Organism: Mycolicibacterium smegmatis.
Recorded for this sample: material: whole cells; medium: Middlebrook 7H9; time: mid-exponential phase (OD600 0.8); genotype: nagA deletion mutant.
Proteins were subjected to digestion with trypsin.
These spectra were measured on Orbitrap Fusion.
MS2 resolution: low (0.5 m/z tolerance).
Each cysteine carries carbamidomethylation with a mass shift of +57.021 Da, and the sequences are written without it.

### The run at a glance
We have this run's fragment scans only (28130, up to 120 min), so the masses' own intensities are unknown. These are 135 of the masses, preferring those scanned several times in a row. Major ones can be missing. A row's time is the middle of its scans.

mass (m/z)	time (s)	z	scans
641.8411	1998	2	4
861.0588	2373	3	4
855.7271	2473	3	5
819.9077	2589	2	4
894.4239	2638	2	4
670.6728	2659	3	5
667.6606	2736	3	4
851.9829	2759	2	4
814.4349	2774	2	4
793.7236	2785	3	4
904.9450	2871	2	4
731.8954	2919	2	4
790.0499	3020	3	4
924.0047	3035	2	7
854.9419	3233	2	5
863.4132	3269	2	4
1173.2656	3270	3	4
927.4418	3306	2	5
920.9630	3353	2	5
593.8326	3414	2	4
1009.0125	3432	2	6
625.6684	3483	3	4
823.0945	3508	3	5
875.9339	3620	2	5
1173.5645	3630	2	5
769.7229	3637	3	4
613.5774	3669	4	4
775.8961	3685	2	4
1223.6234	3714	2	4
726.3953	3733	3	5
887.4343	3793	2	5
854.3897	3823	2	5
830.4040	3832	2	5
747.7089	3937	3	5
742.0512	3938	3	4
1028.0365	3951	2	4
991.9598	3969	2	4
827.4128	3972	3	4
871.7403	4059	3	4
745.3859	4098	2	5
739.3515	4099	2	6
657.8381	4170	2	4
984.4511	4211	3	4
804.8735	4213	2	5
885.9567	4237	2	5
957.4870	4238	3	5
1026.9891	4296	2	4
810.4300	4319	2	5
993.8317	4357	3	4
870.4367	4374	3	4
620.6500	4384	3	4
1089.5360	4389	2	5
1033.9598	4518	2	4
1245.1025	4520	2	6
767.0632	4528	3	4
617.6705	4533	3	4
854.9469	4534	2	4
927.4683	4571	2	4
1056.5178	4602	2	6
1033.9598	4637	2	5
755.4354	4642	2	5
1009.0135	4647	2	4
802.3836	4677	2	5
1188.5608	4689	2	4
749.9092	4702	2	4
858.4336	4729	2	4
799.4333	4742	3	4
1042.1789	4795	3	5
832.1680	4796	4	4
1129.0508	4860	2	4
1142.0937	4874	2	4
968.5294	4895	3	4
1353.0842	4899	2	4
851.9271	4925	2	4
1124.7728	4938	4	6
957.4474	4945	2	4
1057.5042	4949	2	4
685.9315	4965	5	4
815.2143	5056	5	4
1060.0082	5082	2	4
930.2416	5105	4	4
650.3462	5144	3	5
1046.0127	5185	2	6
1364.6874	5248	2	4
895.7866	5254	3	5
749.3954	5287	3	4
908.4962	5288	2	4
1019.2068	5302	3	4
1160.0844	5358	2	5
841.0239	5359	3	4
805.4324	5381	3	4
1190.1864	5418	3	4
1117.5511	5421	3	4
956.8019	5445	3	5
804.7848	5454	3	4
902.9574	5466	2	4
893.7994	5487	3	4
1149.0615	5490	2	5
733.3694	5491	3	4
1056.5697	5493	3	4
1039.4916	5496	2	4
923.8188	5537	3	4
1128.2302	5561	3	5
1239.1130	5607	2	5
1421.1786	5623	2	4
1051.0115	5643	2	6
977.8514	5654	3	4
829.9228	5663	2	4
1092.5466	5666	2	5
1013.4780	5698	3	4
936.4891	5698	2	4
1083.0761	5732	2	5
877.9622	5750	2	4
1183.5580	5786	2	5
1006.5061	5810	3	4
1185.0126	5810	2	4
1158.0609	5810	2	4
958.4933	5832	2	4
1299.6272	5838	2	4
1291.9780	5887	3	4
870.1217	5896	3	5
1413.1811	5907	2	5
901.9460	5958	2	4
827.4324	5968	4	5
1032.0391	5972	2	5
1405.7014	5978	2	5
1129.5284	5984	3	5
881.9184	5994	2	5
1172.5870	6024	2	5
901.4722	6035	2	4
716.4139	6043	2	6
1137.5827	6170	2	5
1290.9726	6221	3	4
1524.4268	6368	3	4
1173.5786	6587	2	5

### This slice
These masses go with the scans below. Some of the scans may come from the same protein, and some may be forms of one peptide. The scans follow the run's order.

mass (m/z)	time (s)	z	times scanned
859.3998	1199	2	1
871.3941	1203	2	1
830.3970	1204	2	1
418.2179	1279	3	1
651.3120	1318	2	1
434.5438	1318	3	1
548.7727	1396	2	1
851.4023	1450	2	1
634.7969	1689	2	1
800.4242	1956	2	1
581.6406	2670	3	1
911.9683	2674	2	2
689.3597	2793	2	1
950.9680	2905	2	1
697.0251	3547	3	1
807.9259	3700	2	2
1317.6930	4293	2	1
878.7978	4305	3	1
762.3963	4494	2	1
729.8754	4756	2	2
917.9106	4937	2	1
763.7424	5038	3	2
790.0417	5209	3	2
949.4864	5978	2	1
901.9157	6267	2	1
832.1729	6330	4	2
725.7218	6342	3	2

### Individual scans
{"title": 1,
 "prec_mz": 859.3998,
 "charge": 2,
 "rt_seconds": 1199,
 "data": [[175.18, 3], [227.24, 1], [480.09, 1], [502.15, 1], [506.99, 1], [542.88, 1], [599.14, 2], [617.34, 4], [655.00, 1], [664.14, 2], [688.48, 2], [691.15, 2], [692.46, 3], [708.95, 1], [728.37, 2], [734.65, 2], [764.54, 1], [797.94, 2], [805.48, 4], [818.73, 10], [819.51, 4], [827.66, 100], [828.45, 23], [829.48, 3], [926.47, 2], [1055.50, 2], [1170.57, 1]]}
Leading candidate: (+42.01)-TTM(+15.99)RDETHAAGSQVR (90%)
Protein: 3-oxoadipate enol-lactone hydrolase/4-carboxymuconolactone decarboxylase (MSMEI_2542, I7FBV6)
What each peak is: 175.18 is y1; 617.34 is y6; 688.48 is y7

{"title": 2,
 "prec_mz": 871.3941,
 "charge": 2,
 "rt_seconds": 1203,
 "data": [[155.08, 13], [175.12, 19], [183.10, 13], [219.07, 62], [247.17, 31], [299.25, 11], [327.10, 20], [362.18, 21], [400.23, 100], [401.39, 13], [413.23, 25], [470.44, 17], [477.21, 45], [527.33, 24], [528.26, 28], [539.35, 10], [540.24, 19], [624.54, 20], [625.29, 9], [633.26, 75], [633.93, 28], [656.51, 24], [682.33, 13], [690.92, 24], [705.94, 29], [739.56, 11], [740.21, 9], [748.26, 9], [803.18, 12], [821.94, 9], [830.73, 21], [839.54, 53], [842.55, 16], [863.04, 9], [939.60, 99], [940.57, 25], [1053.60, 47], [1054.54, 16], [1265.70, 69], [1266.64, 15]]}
Leading candidate: M(+15.99)VDDPDNPGEQKPQR (99%)
Protein: DNA topoisomerase 1 (topA, A0R5D9)
What each peak is: 175.12 is y1; 219.07 is a2; 247.17 is b2; 362.18 is b3; 400.23 is y3; 401.39 is y3 iso1; 470.44 is y8^2; 477.21 is b4; 527.33 is y9^2; 528.26 is y4; 624.54 is y11-18^2; 633.26 is y11^2; 656.51 is y5; 690.92 is y12^2; 739.56 is y13-18^2; 842.55 is y7; 939.60 is y8; 940.57 is y8 iso1; 1053.60 is y9; 1054.54 is y9 iso1; 1265.70 is y11; 1266.64 is y11 iso1

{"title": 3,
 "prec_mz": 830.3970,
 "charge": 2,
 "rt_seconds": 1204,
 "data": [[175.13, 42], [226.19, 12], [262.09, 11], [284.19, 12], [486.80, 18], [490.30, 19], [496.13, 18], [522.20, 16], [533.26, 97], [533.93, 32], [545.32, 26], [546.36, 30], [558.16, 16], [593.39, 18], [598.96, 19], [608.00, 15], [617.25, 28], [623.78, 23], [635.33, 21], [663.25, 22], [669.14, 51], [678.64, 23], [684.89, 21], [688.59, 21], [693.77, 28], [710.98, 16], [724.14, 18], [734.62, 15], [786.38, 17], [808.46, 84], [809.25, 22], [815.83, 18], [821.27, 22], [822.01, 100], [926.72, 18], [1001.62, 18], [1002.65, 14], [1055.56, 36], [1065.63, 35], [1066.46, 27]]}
Leading candidate: TTMRDETHAAGSQVR (99%)
Protein: 3-oxoadipate enol-lactone hydrolase/4-carboxymuconolactone decarboxylase (MSMEI_2542, I7FBV6)
What each peak is: 175.13 is y1 or a2; 486.80 is b8^2; 490.30 is b4; 546.36 is y5; 617.25 is y6; 808.46 is y8-17; 821.27 is precursor-18^2; 1055.56 is y10

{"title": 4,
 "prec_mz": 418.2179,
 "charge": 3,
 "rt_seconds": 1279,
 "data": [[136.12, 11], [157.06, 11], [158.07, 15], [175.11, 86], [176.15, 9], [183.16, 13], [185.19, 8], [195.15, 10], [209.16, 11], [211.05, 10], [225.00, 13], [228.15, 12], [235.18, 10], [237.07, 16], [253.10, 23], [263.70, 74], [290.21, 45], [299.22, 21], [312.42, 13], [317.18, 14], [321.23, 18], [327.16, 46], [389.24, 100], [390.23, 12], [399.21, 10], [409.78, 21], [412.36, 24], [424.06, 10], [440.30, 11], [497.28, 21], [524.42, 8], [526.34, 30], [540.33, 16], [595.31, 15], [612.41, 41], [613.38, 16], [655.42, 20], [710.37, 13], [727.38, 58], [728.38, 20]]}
Leading candidate: RAVLGDDHVDR (99%)
Protein: 3-oxoadipate enol-lactone hydrolase/4-carboxymuconolactone decarboxylase (MSMEI_2542, I7FBV6)
What each peak is: 158.07 is y1-17; 175.11 is y1; 195.15 is y3^2; 228.15 is b2; 253.10 is y6^3; 263.70 is y4^2; 290.21 is y2; 299.22 is a3; 321.23 is y5^2; 327.16 is b3; 389.24 is y3; 390.23 is y3 iso1; 440.30 is b4; 497.28 is b5; 526.34 is y4; 612.41 is b6; 613.38 is b6 iso1; 727.38 is b7; 728.38 is b7 iso1

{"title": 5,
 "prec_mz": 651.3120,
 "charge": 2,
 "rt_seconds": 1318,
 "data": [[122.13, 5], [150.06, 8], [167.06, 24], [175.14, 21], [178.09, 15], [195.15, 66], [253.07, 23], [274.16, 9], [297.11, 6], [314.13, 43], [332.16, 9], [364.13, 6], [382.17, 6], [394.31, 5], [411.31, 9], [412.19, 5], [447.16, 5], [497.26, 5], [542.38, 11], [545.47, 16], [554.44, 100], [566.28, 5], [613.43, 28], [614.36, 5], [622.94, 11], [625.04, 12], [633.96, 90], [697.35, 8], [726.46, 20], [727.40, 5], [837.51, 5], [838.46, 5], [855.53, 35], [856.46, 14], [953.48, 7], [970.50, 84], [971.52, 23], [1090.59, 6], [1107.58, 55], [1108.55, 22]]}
Leading candidate: GHHDELAMHVR (99%)
Protein: 3-oxoadipate enol-lactone hydrolase/4-carboxymuconolactone decarboxylase (MSMEI_2542, I7FBV6)
What each peak is: 167.06 is a2; 175.14 is y1; 178.09 is b2-17; 195.15 is b2; 274.16 is y2; 314.13 is b3-18; 332.16 is b3; 394.31 is y3-17; 411.31 is y3; 447.16 is b4; 542.38 is y4; 545.47 is y9-18^2; 554.44 is y9^2; 613.43 is y5; 614.36 is y5 iso1; 622.94 is y10^2; 726.46 is y6; 727.40 is y6 iso1; 837.51 is y7-18; 855.53 is y7; 856.46 is y7 iso1; 953.48 is y8-17; 970.50 is y8; 971.52 is y8 iso1; 1090.59 is y9-17; 1107.58 is y9; 1108.55 is y9 iso1

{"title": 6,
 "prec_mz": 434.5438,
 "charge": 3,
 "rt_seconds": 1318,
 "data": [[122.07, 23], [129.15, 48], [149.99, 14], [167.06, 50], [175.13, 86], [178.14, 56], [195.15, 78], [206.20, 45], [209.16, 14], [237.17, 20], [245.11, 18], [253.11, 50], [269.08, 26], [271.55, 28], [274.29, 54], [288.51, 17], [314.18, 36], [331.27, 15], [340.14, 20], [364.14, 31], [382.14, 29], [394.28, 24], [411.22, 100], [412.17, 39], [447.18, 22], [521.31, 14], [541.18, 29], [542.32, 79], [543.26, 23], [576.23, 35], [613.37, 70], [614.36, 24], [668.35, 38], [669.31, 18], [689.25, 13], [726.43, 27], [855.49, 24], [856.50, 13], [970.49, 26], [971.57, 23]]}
The same neutral mass as scan 5, in a different charge state and at about the same time. Shared peaks include scan 5's y1, y2, y3, y4, y5, y6, y7 and y8.
Leading candidate: GHHDELAMHVR (99%)
Protein: 3-oxoadipate enol-lactone hydrolase/4-carboxymuconolactone decarboxylase (MSMEI_2542, I7FBV6)
What each peak is: 167.06 is a2 or b3^2; 175.13 is y1; 195.15 is b2; 206.20 is y3^2; 274.29 is y2; 288.51 is b5^2; 314.18 is b3-18; 364.14 is y6^2; 394.28 is y3-17; 411.22 is y3; 412.17 is y3 iso1; 447.18 is b4; 542.32 is y4; 543.26 is y4 iso1; 576.23 is b5; 613.37 is y5; 614.36 is y5 iso1; 689.25 is b6; 726.43 is y6; 855.49 is y7; 856.50 is y7 iso1; 970.49 is y8

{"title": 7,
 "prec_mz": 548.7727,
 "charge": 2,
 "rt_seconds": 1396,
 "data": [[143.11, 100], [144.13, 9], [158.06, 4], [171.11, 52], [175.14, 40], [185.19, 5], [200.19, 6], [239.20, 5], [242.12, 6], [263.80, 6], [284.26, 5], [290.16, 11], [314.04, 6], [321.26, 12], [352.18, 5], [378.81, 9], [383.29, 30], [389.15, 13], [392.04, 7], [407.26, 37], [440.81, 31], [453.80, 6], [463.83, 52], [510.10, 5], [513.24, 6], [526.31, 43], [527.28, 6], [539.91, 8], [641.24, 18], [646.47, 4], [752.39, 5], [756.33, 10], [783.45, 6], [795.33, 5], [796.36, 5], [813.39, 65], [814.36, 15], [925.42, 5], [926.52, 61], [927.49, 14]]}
Against scan 4, this peptide measures about 156.10 Da lighter. Recurring here: scan 4's y1, y2, y3, y4 and y5^2. Moved by the same mass: that scan's b3 to 171.11 (b2 here), b4 to 284.26 (b3 here).
Leading candidate: AVLGDDHVDR (99%)
Protein: 3-oxoadipate enol-lactone hydrolase/4-carboxymuconolactone decarboxylase (MSMEI_2542, I7FBV6)
What each peak is: 143.11 is a2; 158.06 is y1-17; 171.11 is b2; 175.14 is y1; 284.26 is b3; 290.16 is y2; 321.26 is y5^2; 378.81 is y6^2; 389.15 is y3; 407.26 is y7^2; 463.83 is y8^2; 513.24 is y9^2; 526.31 is y4; 527.28 is y4 iso1; 539.91 is precursor-18^2; 641.24 is y5; 756.33 is y6; 795.33 is y7-18; 813.39 is y7; 814.36 is y7 iso1; 926.52 is y8; 927.49 is y8 iso1

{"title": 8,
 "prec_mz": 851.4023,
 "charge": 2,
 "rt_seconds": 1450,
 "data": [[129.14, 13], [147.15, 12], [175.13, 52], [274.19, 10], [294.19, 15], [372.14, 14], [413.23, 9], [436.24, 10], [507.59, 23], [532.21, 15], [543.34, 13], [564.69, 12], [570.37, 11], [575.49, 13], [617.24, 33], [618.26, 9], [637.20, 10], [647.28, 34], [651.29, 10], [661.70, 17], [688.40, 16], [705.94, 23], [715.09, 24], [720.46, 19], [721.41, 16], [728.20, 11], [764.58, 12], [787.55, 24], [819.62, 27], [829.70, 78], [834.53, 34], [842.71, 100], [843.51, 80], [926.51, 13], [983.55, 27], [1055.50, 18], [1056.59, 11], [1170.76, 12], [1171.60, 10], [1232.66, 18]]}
Against scan 1, the neutral mass is about 16.00 Da lighter. Shared peaks include that scan's y1, y6 and y7.
Leading candidate: (+42.01)-TTMRDETHAAGSQVR (99%)
Protein: 3-oxoadipate enol-lactone hydrolase/4-carboxymuconolactone decarboxylase (MSMEI_2542, I7FBV6)
What each peak is: 175.13 is y1; 274.19 is y2; 413.23 is y8^2; 532.21 is b4; 543.34 is b9^2; 617.24 is y6; 618.26 is y6 iso1; 647.28 is b5; 688.40 is y7; 720.46 is y13-18^2; 764.58 is b14^2; 842.71 is precursor-18^2; 926.51 is y9; 1055.50 is y10; 1056.59 is y10 iso1

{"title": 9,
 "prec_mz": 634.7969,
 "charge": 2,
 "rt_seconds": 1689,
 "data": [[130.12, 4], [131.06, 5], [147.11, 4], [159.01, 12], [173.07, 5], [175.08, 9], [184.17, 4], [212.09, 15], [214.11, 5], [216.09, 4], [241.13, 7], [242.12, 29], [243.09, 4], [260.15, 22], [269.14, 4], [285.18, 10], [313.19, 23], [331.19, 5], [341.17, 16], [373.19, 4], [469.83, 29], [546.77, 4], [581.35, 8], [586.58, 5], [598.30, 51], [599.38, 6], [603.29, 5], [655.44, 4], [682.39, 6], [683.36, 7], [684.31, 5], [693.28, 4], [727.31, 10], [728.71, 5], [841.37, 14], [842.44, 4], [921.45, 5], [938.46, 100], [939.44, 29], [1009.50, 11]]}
Leading candidate: SAATRDEYAER (45%); else DGSALQIDGYTAG with an M+1 precursor (5%)
Different peptides fit this precursor.
Protein: Conserved hypothetical membrane protein (MSMEI_5396, I7G805), if the peptide is right
What each peak is, taking the likeliest candidate: 131.06 is a2; 159.01 is b2; 175.08 is y1; 212.09 is b3-18; 313.19 is b4-18; 331.19 is b4; 469.83 is y7^2; 921.45 is y7-17; 938.46 is y7; 939.44 is y7 iso1

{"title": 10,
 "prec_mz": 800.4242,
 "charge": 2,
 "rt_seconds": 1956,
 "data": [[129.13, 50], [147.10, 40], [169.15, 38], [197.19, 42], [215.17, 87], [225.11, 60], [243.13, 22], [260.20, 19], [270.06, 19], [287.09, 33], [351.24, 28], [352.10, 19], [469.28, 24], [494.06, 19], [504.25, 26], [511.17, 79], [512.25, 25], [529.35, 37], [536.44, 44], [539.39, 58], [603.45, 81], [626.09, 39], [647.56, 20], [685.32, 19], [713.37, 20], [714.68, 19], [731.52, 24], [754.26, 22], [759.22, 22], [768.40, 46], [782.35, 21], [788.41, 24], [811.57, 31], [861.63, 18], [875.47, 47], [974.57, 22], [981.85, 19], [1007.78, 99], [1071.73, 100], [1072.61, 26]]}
Leading candidate: ELGNDPVSGKPM(+15.99)VIK (99%)
Protein: DNA topoisomerase 1 (topA, A0R5D9)
What each peak is: 129.13 is y1-18; 147.10 is y1; 215.17 is a2; 225.11 is b2-18; 243.13 is b2; 260.20 is y2; 511.17 is b5-18; 529.35 is b5; 536.44 is y10^2; 603.45 is y5; 626.09 is b6; 713.37 is y6-18; 731.52 is y6; 788.41 is y7; 875.47 is y8; 974.57 is y9; 1071.73 is y10; 1072.61 is y10 iso1

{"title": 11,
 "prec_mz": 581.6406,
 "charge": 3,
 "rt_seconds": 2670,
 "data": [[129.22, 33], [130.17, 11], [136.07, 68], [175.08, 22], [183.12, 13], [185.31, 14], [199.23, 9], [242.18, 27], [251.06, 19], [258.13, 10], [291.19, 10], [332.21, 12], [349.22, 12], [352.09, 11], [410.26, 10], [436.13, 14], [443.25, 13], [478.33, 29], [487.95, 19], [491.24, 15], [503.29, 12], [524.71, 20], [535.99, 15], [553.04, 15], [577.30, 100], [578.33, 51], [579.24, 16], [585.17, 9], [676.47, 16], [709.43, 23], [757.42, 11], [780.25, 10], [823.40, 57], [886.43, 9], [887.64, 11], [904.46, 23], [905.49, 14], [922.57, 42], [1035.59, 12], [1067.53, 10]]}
Leading candidate: KIAGYLGSNYVVESSR (99%)
Protein: DNA topoisomerase 1 (topA, A0R5D9)
What each peak is: 136.07 is immonium Y; 175.08 is y1; 242.18 is b2; 332.21 is y3-17; 349.22 is y3; 478.33 is y4; 577.30 is y5; 578.33 is y5 iso1; 676.47 is y6; 886.43 is b9-18; 904.46 is b9; 905.49 is b9 iso1; 1067.53 is b10

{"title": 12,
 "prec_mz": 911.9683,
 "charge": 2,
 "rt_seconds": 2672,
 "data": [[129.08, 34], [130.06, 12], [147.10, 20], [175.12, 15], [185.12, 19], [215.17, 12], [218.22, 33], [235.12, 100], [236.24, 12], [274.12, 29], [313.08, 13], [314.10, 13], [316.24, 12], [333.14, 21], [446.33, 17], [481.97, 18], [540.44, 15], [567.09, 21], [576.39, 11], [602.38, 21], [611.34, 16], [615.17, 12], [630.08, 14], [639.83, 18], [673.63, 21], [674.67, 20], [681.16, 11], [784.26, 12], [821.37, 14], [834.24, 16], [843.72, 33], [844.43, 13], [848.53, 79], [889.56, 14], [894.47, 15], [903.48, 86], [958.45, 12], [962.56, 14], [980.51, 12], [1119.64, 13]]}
Leading candidate: HPGGTTSQVDVAAGVLDAK (99%)
Protein: ESX-1 secretion-associated protein EspG1 (espG1, A0QNI7)
What each peak is: 129.08 is y1-18; 147.10 is y1; 218.22 is y2; 235.12 is b2; 274.12 is b3-18; 316.24 is y3-17; 333.14 is y3; 446.33 is y4; 540.44 is b11^2; 602.38 is y6; 611.34 is b13^2; 639.83 is b14^2; 843.72 is y18^2 or y9; 848.53 is b9-17; 958.45 is y10; 962.56 is b10-18; 980.51 is b10

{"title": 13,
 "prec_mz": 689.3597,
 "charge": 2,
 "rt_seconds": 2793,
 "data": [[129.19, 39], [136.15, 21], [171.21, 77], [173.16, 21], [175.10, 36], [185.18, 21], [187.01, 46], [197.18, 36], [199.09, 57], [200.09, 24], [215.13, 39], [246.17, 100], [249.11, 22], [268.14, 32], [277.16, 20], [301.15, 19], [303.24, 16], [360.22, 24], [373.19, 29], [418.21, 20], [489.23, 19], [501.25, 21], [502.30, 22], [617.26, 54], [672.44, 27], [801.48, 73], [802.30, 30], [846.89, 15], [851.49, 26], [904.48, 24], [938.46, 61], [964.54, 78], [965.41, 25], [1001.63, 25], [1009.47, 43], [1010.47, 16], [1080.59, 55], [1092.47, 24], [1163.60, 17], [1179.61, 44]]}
Leading candidate: LTAQYLAGAAGDAR (99%)
Protein: Saccharopine dehydrogenase (MSMEG_4632, A0R157)
What each peak is: 136.15 is immonium Y; 175.10 is y1; 187.01 is a2; 197.18 is b2-18; 215.13 is b2; 246.17 is y2; 268.14 is b3-18; 418.21 is y4; 489.23 is y5; 617.26 is y7; 672.44 is b6-18; 801.48 is y9; 802.30 is y9 iso1; 964.54 is y10; 965.41 is y10 iso1; 1092.47 is y11; 1163.60 is y12

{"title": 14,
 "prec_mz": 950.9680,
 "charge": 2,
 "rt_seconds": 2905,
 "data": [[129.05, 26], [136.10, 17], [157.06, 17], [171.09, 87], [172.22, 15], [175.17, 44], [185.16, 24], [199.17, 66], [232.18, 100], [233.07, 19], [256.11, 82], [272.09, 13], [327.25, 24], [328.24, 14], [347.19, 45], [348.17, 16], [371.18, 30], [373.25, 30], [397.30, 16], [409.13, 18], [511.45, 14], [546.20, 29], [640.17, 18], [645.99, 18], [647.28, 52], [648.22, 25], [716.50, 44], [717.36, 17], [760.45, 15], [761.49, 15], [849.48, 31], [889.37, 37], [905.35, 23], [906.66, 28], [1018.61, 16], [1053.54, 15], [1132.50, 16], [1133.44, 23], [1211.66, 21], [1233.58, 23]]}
Leading candidate: VVGVDPTTNEEITAQN(+0.98)GR (98%)
Protein: DNA topoisomerase 1 (topA, A0R5D9)
What each peak is: 157.06 is y1-18; 171.09 is a2; 175.17 is y1; 199.17 is b2; 232.18 is y2; 256.11 is b3; 327.25 is a4; 347.19 is y3; 546.20 is y5; 647.28 is y6; 648.22 is y6 iso1; 716.50 is y13^2; 760.45 is y7; 889.37 is y8; 1018.61 is y9; 1132.50 is y10; 1233.58 is y11

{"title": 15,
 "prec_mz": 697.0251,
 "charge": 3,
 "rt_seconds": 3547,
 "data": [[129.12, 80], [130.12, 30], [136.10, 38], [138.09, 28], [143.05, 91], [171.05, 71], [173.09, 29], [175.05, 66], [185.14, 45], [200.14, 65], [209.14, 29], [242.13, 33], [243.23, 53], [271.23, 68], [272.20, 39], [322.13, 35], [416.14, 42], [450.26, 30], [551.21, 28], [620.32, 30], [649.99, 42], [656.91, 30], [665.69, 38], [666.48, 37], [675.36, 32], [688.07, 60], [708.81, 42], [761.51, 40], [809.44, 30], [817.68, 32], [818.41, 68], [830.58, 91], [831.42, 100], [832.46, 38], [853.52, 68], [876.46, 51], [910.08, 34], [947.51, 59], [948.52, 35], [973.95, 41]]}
Leading candidate: AAGAIAHLNADHADSLLAMAR (99%)
Protein: Pyridoxamine 5'-phosphate oxidase family protein (MSMEG_6519, A0R6E4)
What each peak is: 143.05 is b2; 175.05 is y1; 200.14 is b3; 271.23 is b4; 649.99 is y19^3; 708.81 is b15^2; 761.51 is y7; 853.52 is y16^2; 876.46 is y8; 910.08 is y17^2; 947.51 is y9; 948.52 is y9 iso1; 973.95 is y19^2

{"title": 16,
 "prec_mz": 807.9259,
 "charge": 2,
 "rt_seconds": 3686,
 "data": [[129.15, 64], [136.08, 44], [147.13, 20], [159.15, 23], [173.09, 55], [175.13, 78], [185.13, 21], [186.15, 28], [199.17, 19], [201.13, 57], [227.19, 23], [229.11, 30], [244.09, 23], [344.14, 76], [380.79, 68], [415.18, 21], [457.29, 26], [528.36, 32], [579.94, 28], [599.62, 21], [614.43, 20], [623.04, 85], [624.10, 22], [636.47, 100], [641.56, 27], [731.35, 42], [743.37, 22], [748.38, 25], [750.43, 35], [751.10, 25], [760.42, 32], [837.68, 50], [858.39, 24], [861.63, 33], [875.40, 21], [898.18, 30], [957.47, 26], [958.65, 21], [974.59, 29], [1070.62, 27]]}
Leading candidate: DLDIALVDAQETRR (99%)
Protein: DNA topoisomerase 1 (topA, A0R5D9)
What each peak is: 175.13 is y1; 201.13 is a2; 229.11 is b2; 344.14 is b3; 415.18 is y3-17; 457.29 is b4; 528.36 is b5; 579.94 is y10^2; 636.47 is y11^2; 641.56 is b6; 743.37 is y6-17; 750.43 is y13^2; 760.42 is y6; 858.39 is y7-17; 875.40 is y7; 957.47 is y8-17; 974.59 is y8; 1070.62 is y9-17

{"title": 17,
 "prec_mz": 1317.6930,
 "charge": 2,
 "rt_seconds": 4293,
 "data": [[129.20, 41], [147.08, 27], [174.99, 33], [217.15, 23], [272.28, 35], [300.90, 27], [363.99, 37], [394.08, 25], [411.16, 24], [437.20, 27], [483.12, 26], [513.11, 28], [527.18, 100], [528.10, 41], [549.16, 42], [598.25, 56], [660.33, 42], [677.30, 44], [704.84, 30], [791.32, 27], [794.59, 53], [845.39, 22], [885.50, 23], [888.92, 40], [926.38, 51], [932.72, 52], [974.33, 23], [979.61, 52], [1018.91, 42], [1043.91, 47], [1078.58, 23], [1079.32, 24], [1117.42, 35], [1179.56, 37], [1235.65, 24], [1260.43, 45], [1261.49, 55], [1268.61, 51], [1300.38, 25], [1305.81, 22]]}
Leading candidate: FTDANKPAGQIWAGVVGQPVAPGTPR (90%)
Protein: Alanine and proline-rich secreted protein Apa (MSMEG_3618, A0QYD3)
What each peak is: 174.99 is y1; 272.28 is y2; 363.99 is b3; 527.18 is y5; 528.10 is y5 iso1; 549.16 is b5; 598.25 is y6; 660.33 is b6-17; 677.30 is b6; 794.59 is y8; 845.39 is b8; 885.50 is b9-17; 979.61 is y10 or y20^2; 1043.91 is y21^2; 1078.58 is y11; 1305.81 is y14

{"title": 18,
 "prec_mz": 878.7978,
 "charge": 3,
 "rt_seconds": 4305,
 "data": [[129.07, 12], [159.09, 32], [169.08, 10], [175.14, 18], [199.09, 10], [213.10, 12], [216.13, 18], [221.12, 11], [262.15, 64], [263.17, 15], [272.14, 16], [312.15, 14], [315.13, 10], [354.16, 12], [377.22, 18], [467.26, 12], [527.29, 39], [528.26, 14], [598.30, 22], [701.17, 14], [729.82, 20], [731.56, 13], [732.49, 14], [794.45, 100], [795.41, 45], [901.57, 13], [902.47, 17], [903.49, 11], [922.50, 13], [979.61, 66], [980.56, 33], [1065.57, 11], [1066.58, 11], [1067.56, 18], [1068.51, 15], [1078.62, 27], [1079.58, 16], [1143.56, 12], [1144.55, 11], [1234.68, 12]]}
The same neutral mass as scan 17, at another charge and at about the same time. Recurring here: scan 17's y1, y2, y5, y6, y8 and y11.
Leading candidate: FTDANKPAGQIWAGVVGQPVAPGTPR (90%)
Protein: Alanine and proline-rich secreted protein Apa (MSMEG_3618, A0QYD3)
What each peak is: 159.09 is immonium W; 175.14 is y1; 221.12 is a2; 272.14 is y2; 527.29 is y5; 528.26 is y5 iso1; 598.30 is y6; 701.17 is b13^2; 729.82 is b14^2; 794.45 is y8; 795.41 is y8 iso1; 902.47 is b9; 903.49 is b9 iso1; 922.50 is y9; 979.61 is y10 or y20^2; 1078.62 is y11; 1079.58 is y11 iso1; 1143.56 is b11; 1144.55 is b11 iso1; 1234.68 is y13

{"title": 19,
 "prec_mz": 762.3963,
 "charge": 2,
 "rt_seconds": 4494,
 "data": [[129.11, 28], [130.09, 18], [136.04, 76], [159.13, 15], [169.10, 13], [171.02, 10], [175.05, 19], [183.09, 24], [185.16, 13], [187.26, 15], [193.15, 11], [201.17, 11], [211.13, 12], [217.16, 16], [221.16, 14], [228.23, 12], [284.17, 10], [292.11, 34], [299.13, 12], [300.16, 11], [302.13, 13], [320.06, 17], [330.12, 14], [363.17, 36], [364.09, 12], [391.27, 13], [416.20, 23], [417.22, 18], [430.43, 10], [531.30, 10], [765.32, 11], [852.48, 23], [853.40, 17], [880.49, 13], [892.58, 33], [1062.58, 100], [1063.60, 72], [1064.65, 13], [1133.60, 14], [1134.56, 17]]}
Leading candidate: VGYAAPISSFDQLR (99%)
Protein: Pyridoxamine 5'-phosphate oxidase family protein (MSMEG_6519, A0R6E4)
What each peak is: 129.11 is a2; 136.04 is immonium Y; 175.05 is y1; 292.11 is a3; 302.13 is b3-18; 320.06 is b3; 363.17 is a4; 391.27 is b4; 416.20 is y3; 531.30 is y4; 765.32 is y6; 852.48 is y7; 1062.58 is y9; 1063.60 is y9 iso1; 1133.60 is y10

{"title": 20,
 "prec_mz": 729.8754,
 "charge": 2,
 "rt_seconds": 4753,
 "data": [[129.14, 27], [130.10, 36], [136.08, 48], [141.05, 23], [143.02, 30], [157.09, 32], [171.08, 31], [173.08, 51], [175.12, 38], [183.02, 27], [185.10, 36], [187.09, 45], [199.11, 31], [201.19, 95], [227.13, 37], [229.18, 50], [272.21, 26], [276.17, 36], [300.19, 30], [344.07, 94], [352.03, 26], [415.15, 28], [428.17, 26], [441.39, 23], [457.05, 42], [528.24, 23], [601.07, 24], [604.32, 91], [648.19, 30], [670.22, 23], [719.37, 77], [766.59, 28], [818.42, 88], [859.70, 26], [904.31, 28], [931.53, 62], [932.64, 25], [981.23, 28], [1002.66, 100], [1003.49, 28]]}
Compared with scan 16, the neutral mass is about 156.10 Da lighter. The peaks in common include that scan's b2, b3, b5 and y1. Moved by the same mass: that scan's y6 to 604.32 (y5 here), y7 to 719.37 (y6 here), y8 to 818.42 (y7 here).
Leading candidate: DLDIALVDAQETR (99%)
Protein: DNA topoisomerase 1 (topA, A0R5D9)
What each peak is: 157.09 is y1-18; 175.12 is y1; 201.19 is a2; 229.18 is b2; 276.17 is y2; 344.07 is b3; 528.24 is b5; 604.32 is y5; 719.37 is y6; 818.42 is y7; 931.53 is y8; 932.64 is y8 iso1; 1002.66 is y9; 1003.49 is y9 iso1

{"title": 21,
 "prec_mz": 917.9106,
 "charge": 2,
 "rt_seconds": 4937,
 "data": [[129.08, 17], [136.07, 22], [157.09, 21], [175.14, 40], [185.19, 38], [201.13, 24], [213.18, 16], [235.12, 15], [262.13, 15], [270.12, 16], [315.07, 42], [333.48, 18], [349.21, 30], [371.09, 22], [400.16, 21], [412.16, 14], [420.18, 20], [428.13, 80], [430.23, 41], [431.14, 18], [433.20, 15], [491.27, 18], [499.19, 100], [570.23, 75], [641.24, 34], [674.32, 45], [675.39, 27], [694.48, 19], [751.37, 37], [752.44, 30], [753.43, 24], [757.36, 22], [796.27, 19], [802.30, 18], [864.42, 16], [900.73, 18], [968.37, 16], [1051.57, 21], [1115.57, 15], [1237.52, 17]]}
Leading candidate: LASDM(+15.99)GEFFM(+15.99)PFPGTR (90%)
Protein: Alanine and proline-rich secreted protein Apa (MSMEG_3618, A0QYD3)
What each peak is: 157.09 is a2 or y1-18; 175.14 is y1; 185.19 is b2; 412.16 is y4-18; 430.23 is y4; 674.32 is y6; 968.37 is y8; 1115.57 is y9

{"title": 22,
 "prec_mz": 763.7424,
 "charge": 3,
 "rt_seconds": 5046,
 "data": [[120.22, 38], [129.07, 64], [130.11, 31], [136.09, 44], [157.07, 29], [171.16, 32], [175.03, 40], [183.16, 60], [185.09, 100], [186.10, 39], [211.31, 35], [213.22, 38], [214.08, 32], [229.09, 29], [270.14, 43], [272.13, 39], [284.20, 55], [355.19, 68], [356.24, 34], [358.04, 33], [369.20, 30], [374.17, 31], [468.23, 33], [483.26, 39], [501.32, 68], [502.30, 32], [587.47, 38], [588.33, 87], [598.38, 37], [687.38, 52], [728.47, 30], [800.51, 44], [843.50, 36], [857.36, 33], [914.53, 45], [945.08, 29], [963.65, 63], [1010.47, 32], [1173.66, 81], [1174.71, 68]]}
Leading candidate: LGVNVDQNFEPLYIVSPEKK (99%)
Protein: DNA topoisomerase 1 (topA, A0R5D9)
What each peak is: 120.22 is immonium F; 129.07 is y1-18; 136.09 is immonium Y; 171.16 is b2; 270.14 is b3; 483.26 is b5; 501.32 is y4; 587.47 is y10^2; 588.33 is y5; 598.38 is b6 or b11-18^2; 687.38 is y6; 800.51 is y7; 963.65 is y8; 1010.47 is y17^2; 1173.66 is y10; 1174.71 is y10 iso1

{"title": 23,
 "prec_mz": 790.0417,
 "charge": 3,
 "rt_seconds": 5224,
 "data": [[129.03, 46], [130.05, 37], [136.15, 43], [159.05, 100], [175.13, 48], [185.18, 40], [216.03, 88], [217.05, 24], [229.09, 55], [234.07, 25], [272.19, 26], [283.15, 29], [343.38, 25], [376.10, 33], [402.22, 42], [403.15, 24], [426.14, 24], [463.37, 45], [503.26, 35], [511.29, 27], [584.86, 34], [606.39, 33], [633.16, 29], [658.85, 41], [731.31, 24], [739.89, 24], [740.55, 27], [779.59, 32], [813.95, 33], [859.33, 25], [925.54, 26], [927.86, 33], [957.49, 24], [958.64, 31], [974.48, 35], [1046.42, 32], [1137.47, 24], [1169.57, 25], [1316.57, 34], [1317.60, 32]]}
Leading candidate: TNWLNNFYFGGEHGVEGSIAR (90%)
Protein: DNA topoisomerase 1 (topA, A0R5D9)
What each peak is: 136.15 is immonium Y; 159.05 is immonium W; 175.13 is y1; 216.03 is b2; 402.22 is b3; 463.37 is y9^2; 503.26 is y5; 584.86 is y12^2; 731.31 is y7; 739.89 is y14^2; 925.54 is y9; 927.86 is y17^2

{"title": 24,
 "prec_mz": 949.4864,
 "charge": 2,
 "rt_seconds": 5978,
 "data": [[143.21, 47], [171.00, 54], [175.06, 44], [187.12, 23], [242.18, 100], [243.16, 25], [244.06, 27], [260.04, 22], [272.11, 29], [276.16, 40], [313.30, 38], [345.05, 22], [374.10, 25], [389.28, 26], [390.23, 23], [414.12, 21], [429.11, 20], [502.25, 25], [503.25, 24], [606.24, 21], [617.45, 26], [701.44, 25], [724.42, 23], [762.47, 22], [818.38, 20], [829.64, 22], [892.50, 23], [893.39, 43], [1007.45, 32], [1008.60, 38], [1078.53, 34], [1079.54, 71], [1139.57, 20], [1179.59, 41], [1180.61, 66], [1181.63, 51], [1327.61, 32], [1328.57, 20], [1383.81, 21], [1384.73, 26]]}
Leading candidate: AVAATTGFTADFQDLITR (99%)
Protein: 3-oxoadipate enol-lactone hydrolase/4-carboxymuconolactone decarboxylase (MSMEI_2542, I7FBV6)
What each peak is: 143.21 is a2; 171.00 is b2; 175.06 is y1; 242.18 is b3; 276.16 is y2; 313.30 is b4; 389.28 is y3; 414.12 is b5; 502.25 is y4; 617.45 is y5; 701.44 is b8-18; 892.50 is y7; 1007.45 is y8; 1078.53 is y9; 1179.59 is y10; 1383.81 is y12

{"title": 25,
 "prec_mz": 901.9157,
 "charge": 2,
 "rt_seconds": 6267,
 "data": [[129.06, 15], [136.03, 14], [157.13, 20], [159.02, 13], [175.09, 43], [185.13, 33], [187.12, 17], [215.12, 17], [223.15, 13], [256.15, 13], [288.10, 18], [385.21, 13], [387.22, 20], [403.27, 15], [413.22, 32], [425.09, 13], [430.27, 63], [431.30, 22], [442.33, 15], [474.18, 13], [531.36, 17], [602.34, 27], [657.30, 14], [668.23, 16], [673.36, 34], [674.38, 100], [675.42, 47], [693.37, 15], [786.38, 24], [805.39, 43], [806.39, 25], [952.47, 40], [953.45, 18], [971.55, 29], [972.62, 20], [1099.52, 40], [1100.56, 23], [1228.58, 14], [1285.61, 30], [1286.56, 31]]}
Against scan 21, the neutral mass is about 31.99 Da lighter. Recurring here: that scan's b2, y1, y4 and y6.
Leading candidate: LASDMGEFFMPFPGTR (99%)
Protein: Alanine and proline-rich secreted protein Apa (MSMEG_3618, A0QYD3)
What each peak is: 157.13 is a2 or y1-18; 175.09 is y1; 185.13 is b2; 387.22 is b4; 413.22 is y4-17; 430.27 is y4; 431.30 is y4 iso1; 657.30 is y6-17; 674.38 is y6; 675.42 is y6 iso1; 805.39 is y7; 806.39 is y7 iso1; 952.47 is y8; 953.45 is y8 iso1; 1099.52 is y9; 1100.56 is y9 iso1; 1228.58 is y10; 1285.61 is y11

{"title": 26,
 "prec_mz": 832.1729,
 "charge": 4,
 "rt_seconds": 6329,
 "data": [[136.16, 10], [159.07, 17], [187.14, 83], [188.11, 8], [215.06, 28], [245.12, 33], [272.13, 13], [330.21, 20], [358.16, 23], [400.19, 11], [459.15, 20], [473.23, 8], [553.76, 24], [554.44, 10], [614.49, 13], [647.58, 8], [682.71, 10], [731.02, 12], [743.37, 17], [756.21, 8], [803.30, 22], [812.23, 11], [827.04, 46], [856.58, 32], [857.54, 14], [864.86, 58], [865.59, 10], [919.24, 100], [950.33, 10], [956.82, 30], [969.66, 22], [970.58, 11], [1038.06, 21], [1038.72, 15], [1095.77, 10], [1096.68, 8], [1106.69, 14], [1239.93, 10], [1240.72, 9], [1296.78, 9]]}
Leading candidate: DVDELYLATDGDREGEAIAWHLLETLKPR (99%)
Protein: DNA topoisomerase 1 (topA, A0R5D9)
What each peak is: 136.16 is immonium Y; 159.07 is immonium W; 187.14 is a2; 215.06 is b2; 272.13 is y2; 330.21 is b3; 400.19 is y3; 459.15 is b4; 553.76 is y9^2 or y14-18^3; 614.49 is y5; 682.71 is y11^2; 743.37 is y6; 803.30 is y21^3; 827.04 is y22^3; 856.58 is y7; 857.54 is y7 iso1; 864.86 is y23^3; 919.24 is y24^3 or b8; 956.82 is y25^3; 969.66 is y8; 970.58 is y8 iso1; 1038.06 is y27^3; 1106.69 is y9; 1239.93 is y22^2

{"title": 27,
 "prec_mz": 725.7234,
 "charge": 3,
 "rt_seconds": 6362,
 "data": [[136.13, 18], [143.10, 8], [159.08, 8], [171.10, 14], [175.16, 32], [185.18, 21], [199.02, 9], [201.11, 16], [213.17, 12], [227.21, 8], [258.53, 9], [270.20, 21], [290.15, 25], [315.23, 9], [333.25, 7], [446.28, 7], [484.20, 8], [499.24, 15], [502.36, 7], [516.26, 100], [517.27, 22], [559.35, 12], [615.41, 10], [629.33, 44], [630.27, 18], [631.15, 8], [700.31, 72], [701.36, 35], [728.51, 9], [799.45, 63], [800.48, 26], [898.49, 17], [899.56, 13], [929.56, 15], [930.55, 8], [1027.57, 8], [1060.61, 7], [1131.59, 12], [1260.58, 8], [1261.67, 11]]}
Leading candidate: AELFDGTDTVVLVWLGQRR (90%)
Protein: OB-fold nucleic acid binding domain protein (MSMEG_2768, A0QW11)
What each peak is: 159.08 is immonium W; 175.16 is y1; 201.11 is b2; 315.23 is y5^2; 499.24 is y4-17; 516.26 is y4; 517.27 is y4 iso1; 629.33 is y5; 630.27 is y5 iso1; 1027.57 is y8; 1261.67 is b12

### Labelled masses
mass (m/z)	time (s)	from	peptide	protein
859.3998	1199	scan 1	(+42.01)-TTM(+15.99)RDETHAAGSQVR	3-oxoadipate enol-lactone hydrolase/4-carboxymuconolactone decarboxylase (I7FBV6)
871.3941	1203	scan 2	M(+15.99)VDDPDNPGEQKPQR	topA
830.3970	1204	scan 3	TTMRDETHAAGSQVR	3-oxoadipate enol-lactone hydrolase/4-carboxymuconolactone decarboxylase (I7FBV6)
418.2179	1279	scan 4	RAVLGDDHVDR	3-oxoadipate enol-lactone hydrolase/4-carboxymuconolactone decarboxylase (I7FBV6)
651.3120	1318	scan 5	GHHDELAMHVR	3-oxoadipate enol-lactone hydrolase/4-carboxymuconolactone decarboxylase (I7FBV6)
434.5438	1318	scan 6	GHHDELAMHVR	3-oxoadipate enol-lactone hydrolase/4-carboxymuconolactone decarboxylase (I7FBV6)
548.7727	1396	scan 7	AVLGDDHVDR	3-oxoadipate enol-lactone hydrolase/4-carboxymuconolactone decarboxylase (I7FBV6)
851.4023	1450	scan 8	(+42.01)-TTMRDETHAAGSQVR	3-oxoadipate enol-lactone hydrolase/4-carboxymuconolactone decarboxylase (I7FBV6)
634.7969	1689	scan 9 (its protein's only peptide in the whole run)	SAATRDEYAER (only a guess)	Conserved hypothetical membrane protein (I7G805), if the peptide is right (rests on one peptide)
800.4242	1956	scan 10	ELGNDPVSGKPM(+15.99)VIK	topA
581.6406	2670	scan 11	KIAGYLGSNYVVESSR	topA
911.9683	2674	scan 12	HPGGTTSQVDVAAGVLDAK	espG1
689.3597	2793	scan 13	LTAQYLAGAAGDAR	Saccharopine dehydrogenase (A0R157)
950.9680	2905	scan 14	VVGVDPTTNEEITAQN(+0.98)GR	topA
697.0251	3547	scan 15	AAGAIAHLNADHADSLLAMAR	Pyridoxamine 5'-phosphate oxidase family protein (A0R6E4)
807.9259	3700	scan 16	DLDIALVDAQETRR	topA
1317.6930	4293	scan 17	FTDANKPAGQIWAGVVGQPVAPGTPR	Alanine and proline-rich secreted protein Apa (A0QYD3)
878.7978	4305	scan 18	FTDANKPAGQIWAGVVGQPVAPGTPR	Alanine and proline-rich secreted protein Apa (A0QYD3)
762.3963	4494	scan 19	VGYAAPISSFDQLR	Pyridoxamine 5'-phosphate oxidase family protein (A0R6E4)
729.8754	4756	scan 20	DLDIALVDAQETR	topA
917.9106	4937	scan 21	LASDM(+15.99)GEFFM(+15.99)PFPGTR	Alanine and proline-rich secreted protein Apa (A0QYD3)
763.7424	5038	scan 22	LGVNVDQNFEPLYIVSPEKK	topA
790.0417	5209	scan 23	TNWLNNFYFGGEHGVEGSIAR	topA
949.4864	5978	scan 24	AVAATTGFTADFQDLITR	3-oxoadipate enol-lactone hydrolase/4-carboxymuconolactone decarboxylase (I7FBV6)
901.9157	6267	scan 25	LASDMGEFFMPFPGTR	Alanine and proline-rich secreted protein Apa (A0QYD3)
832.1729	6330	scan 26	DVDELYLATDGDREGEAIAWHLLETLKPR	topA
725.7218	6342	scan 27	AELFDGTDTVVLVWLGQRR	OB-fold nucleic acid binding domain protein (A0QW11)

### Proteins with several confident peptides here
- Scans 1, 3, 4, 5, 6, 7, 8 and 24: 5 peptides of 3-oxoadipate enol-lactone hydrolase/4-carboxymuconolactone decarboxylase (MSMEI_2542, I7FBV6). These scans cover residues 2-45 and 74-84 of its 134 residues.
- Scans 2, 10, 11, 14, 16, 20, 22, 23 and 26: 9 peptides of DNA topoisomerase 1 (topA, A0R5D9). These scans cover residues 28-43, 68-87, 99-127, 152-165, 596-616, 664-678, 788-805 and 855-869 of its 936 residues.
- Scans 15 and 19: 2 peptides of Pyridoxamine 5'-phosphate oxidase family protein (MSMEG_6519, A0R6E4). These scans cover residues 184-204 and 240-253 of its 266 residues.
- Scans 17, 18, 21 and 25: 2 peptides of Alanine and proline-rich secreted protein Apa (MSMEG_3618, A0QYD3). These scans cover residues 203-218 and 242-267 of its 353 residues.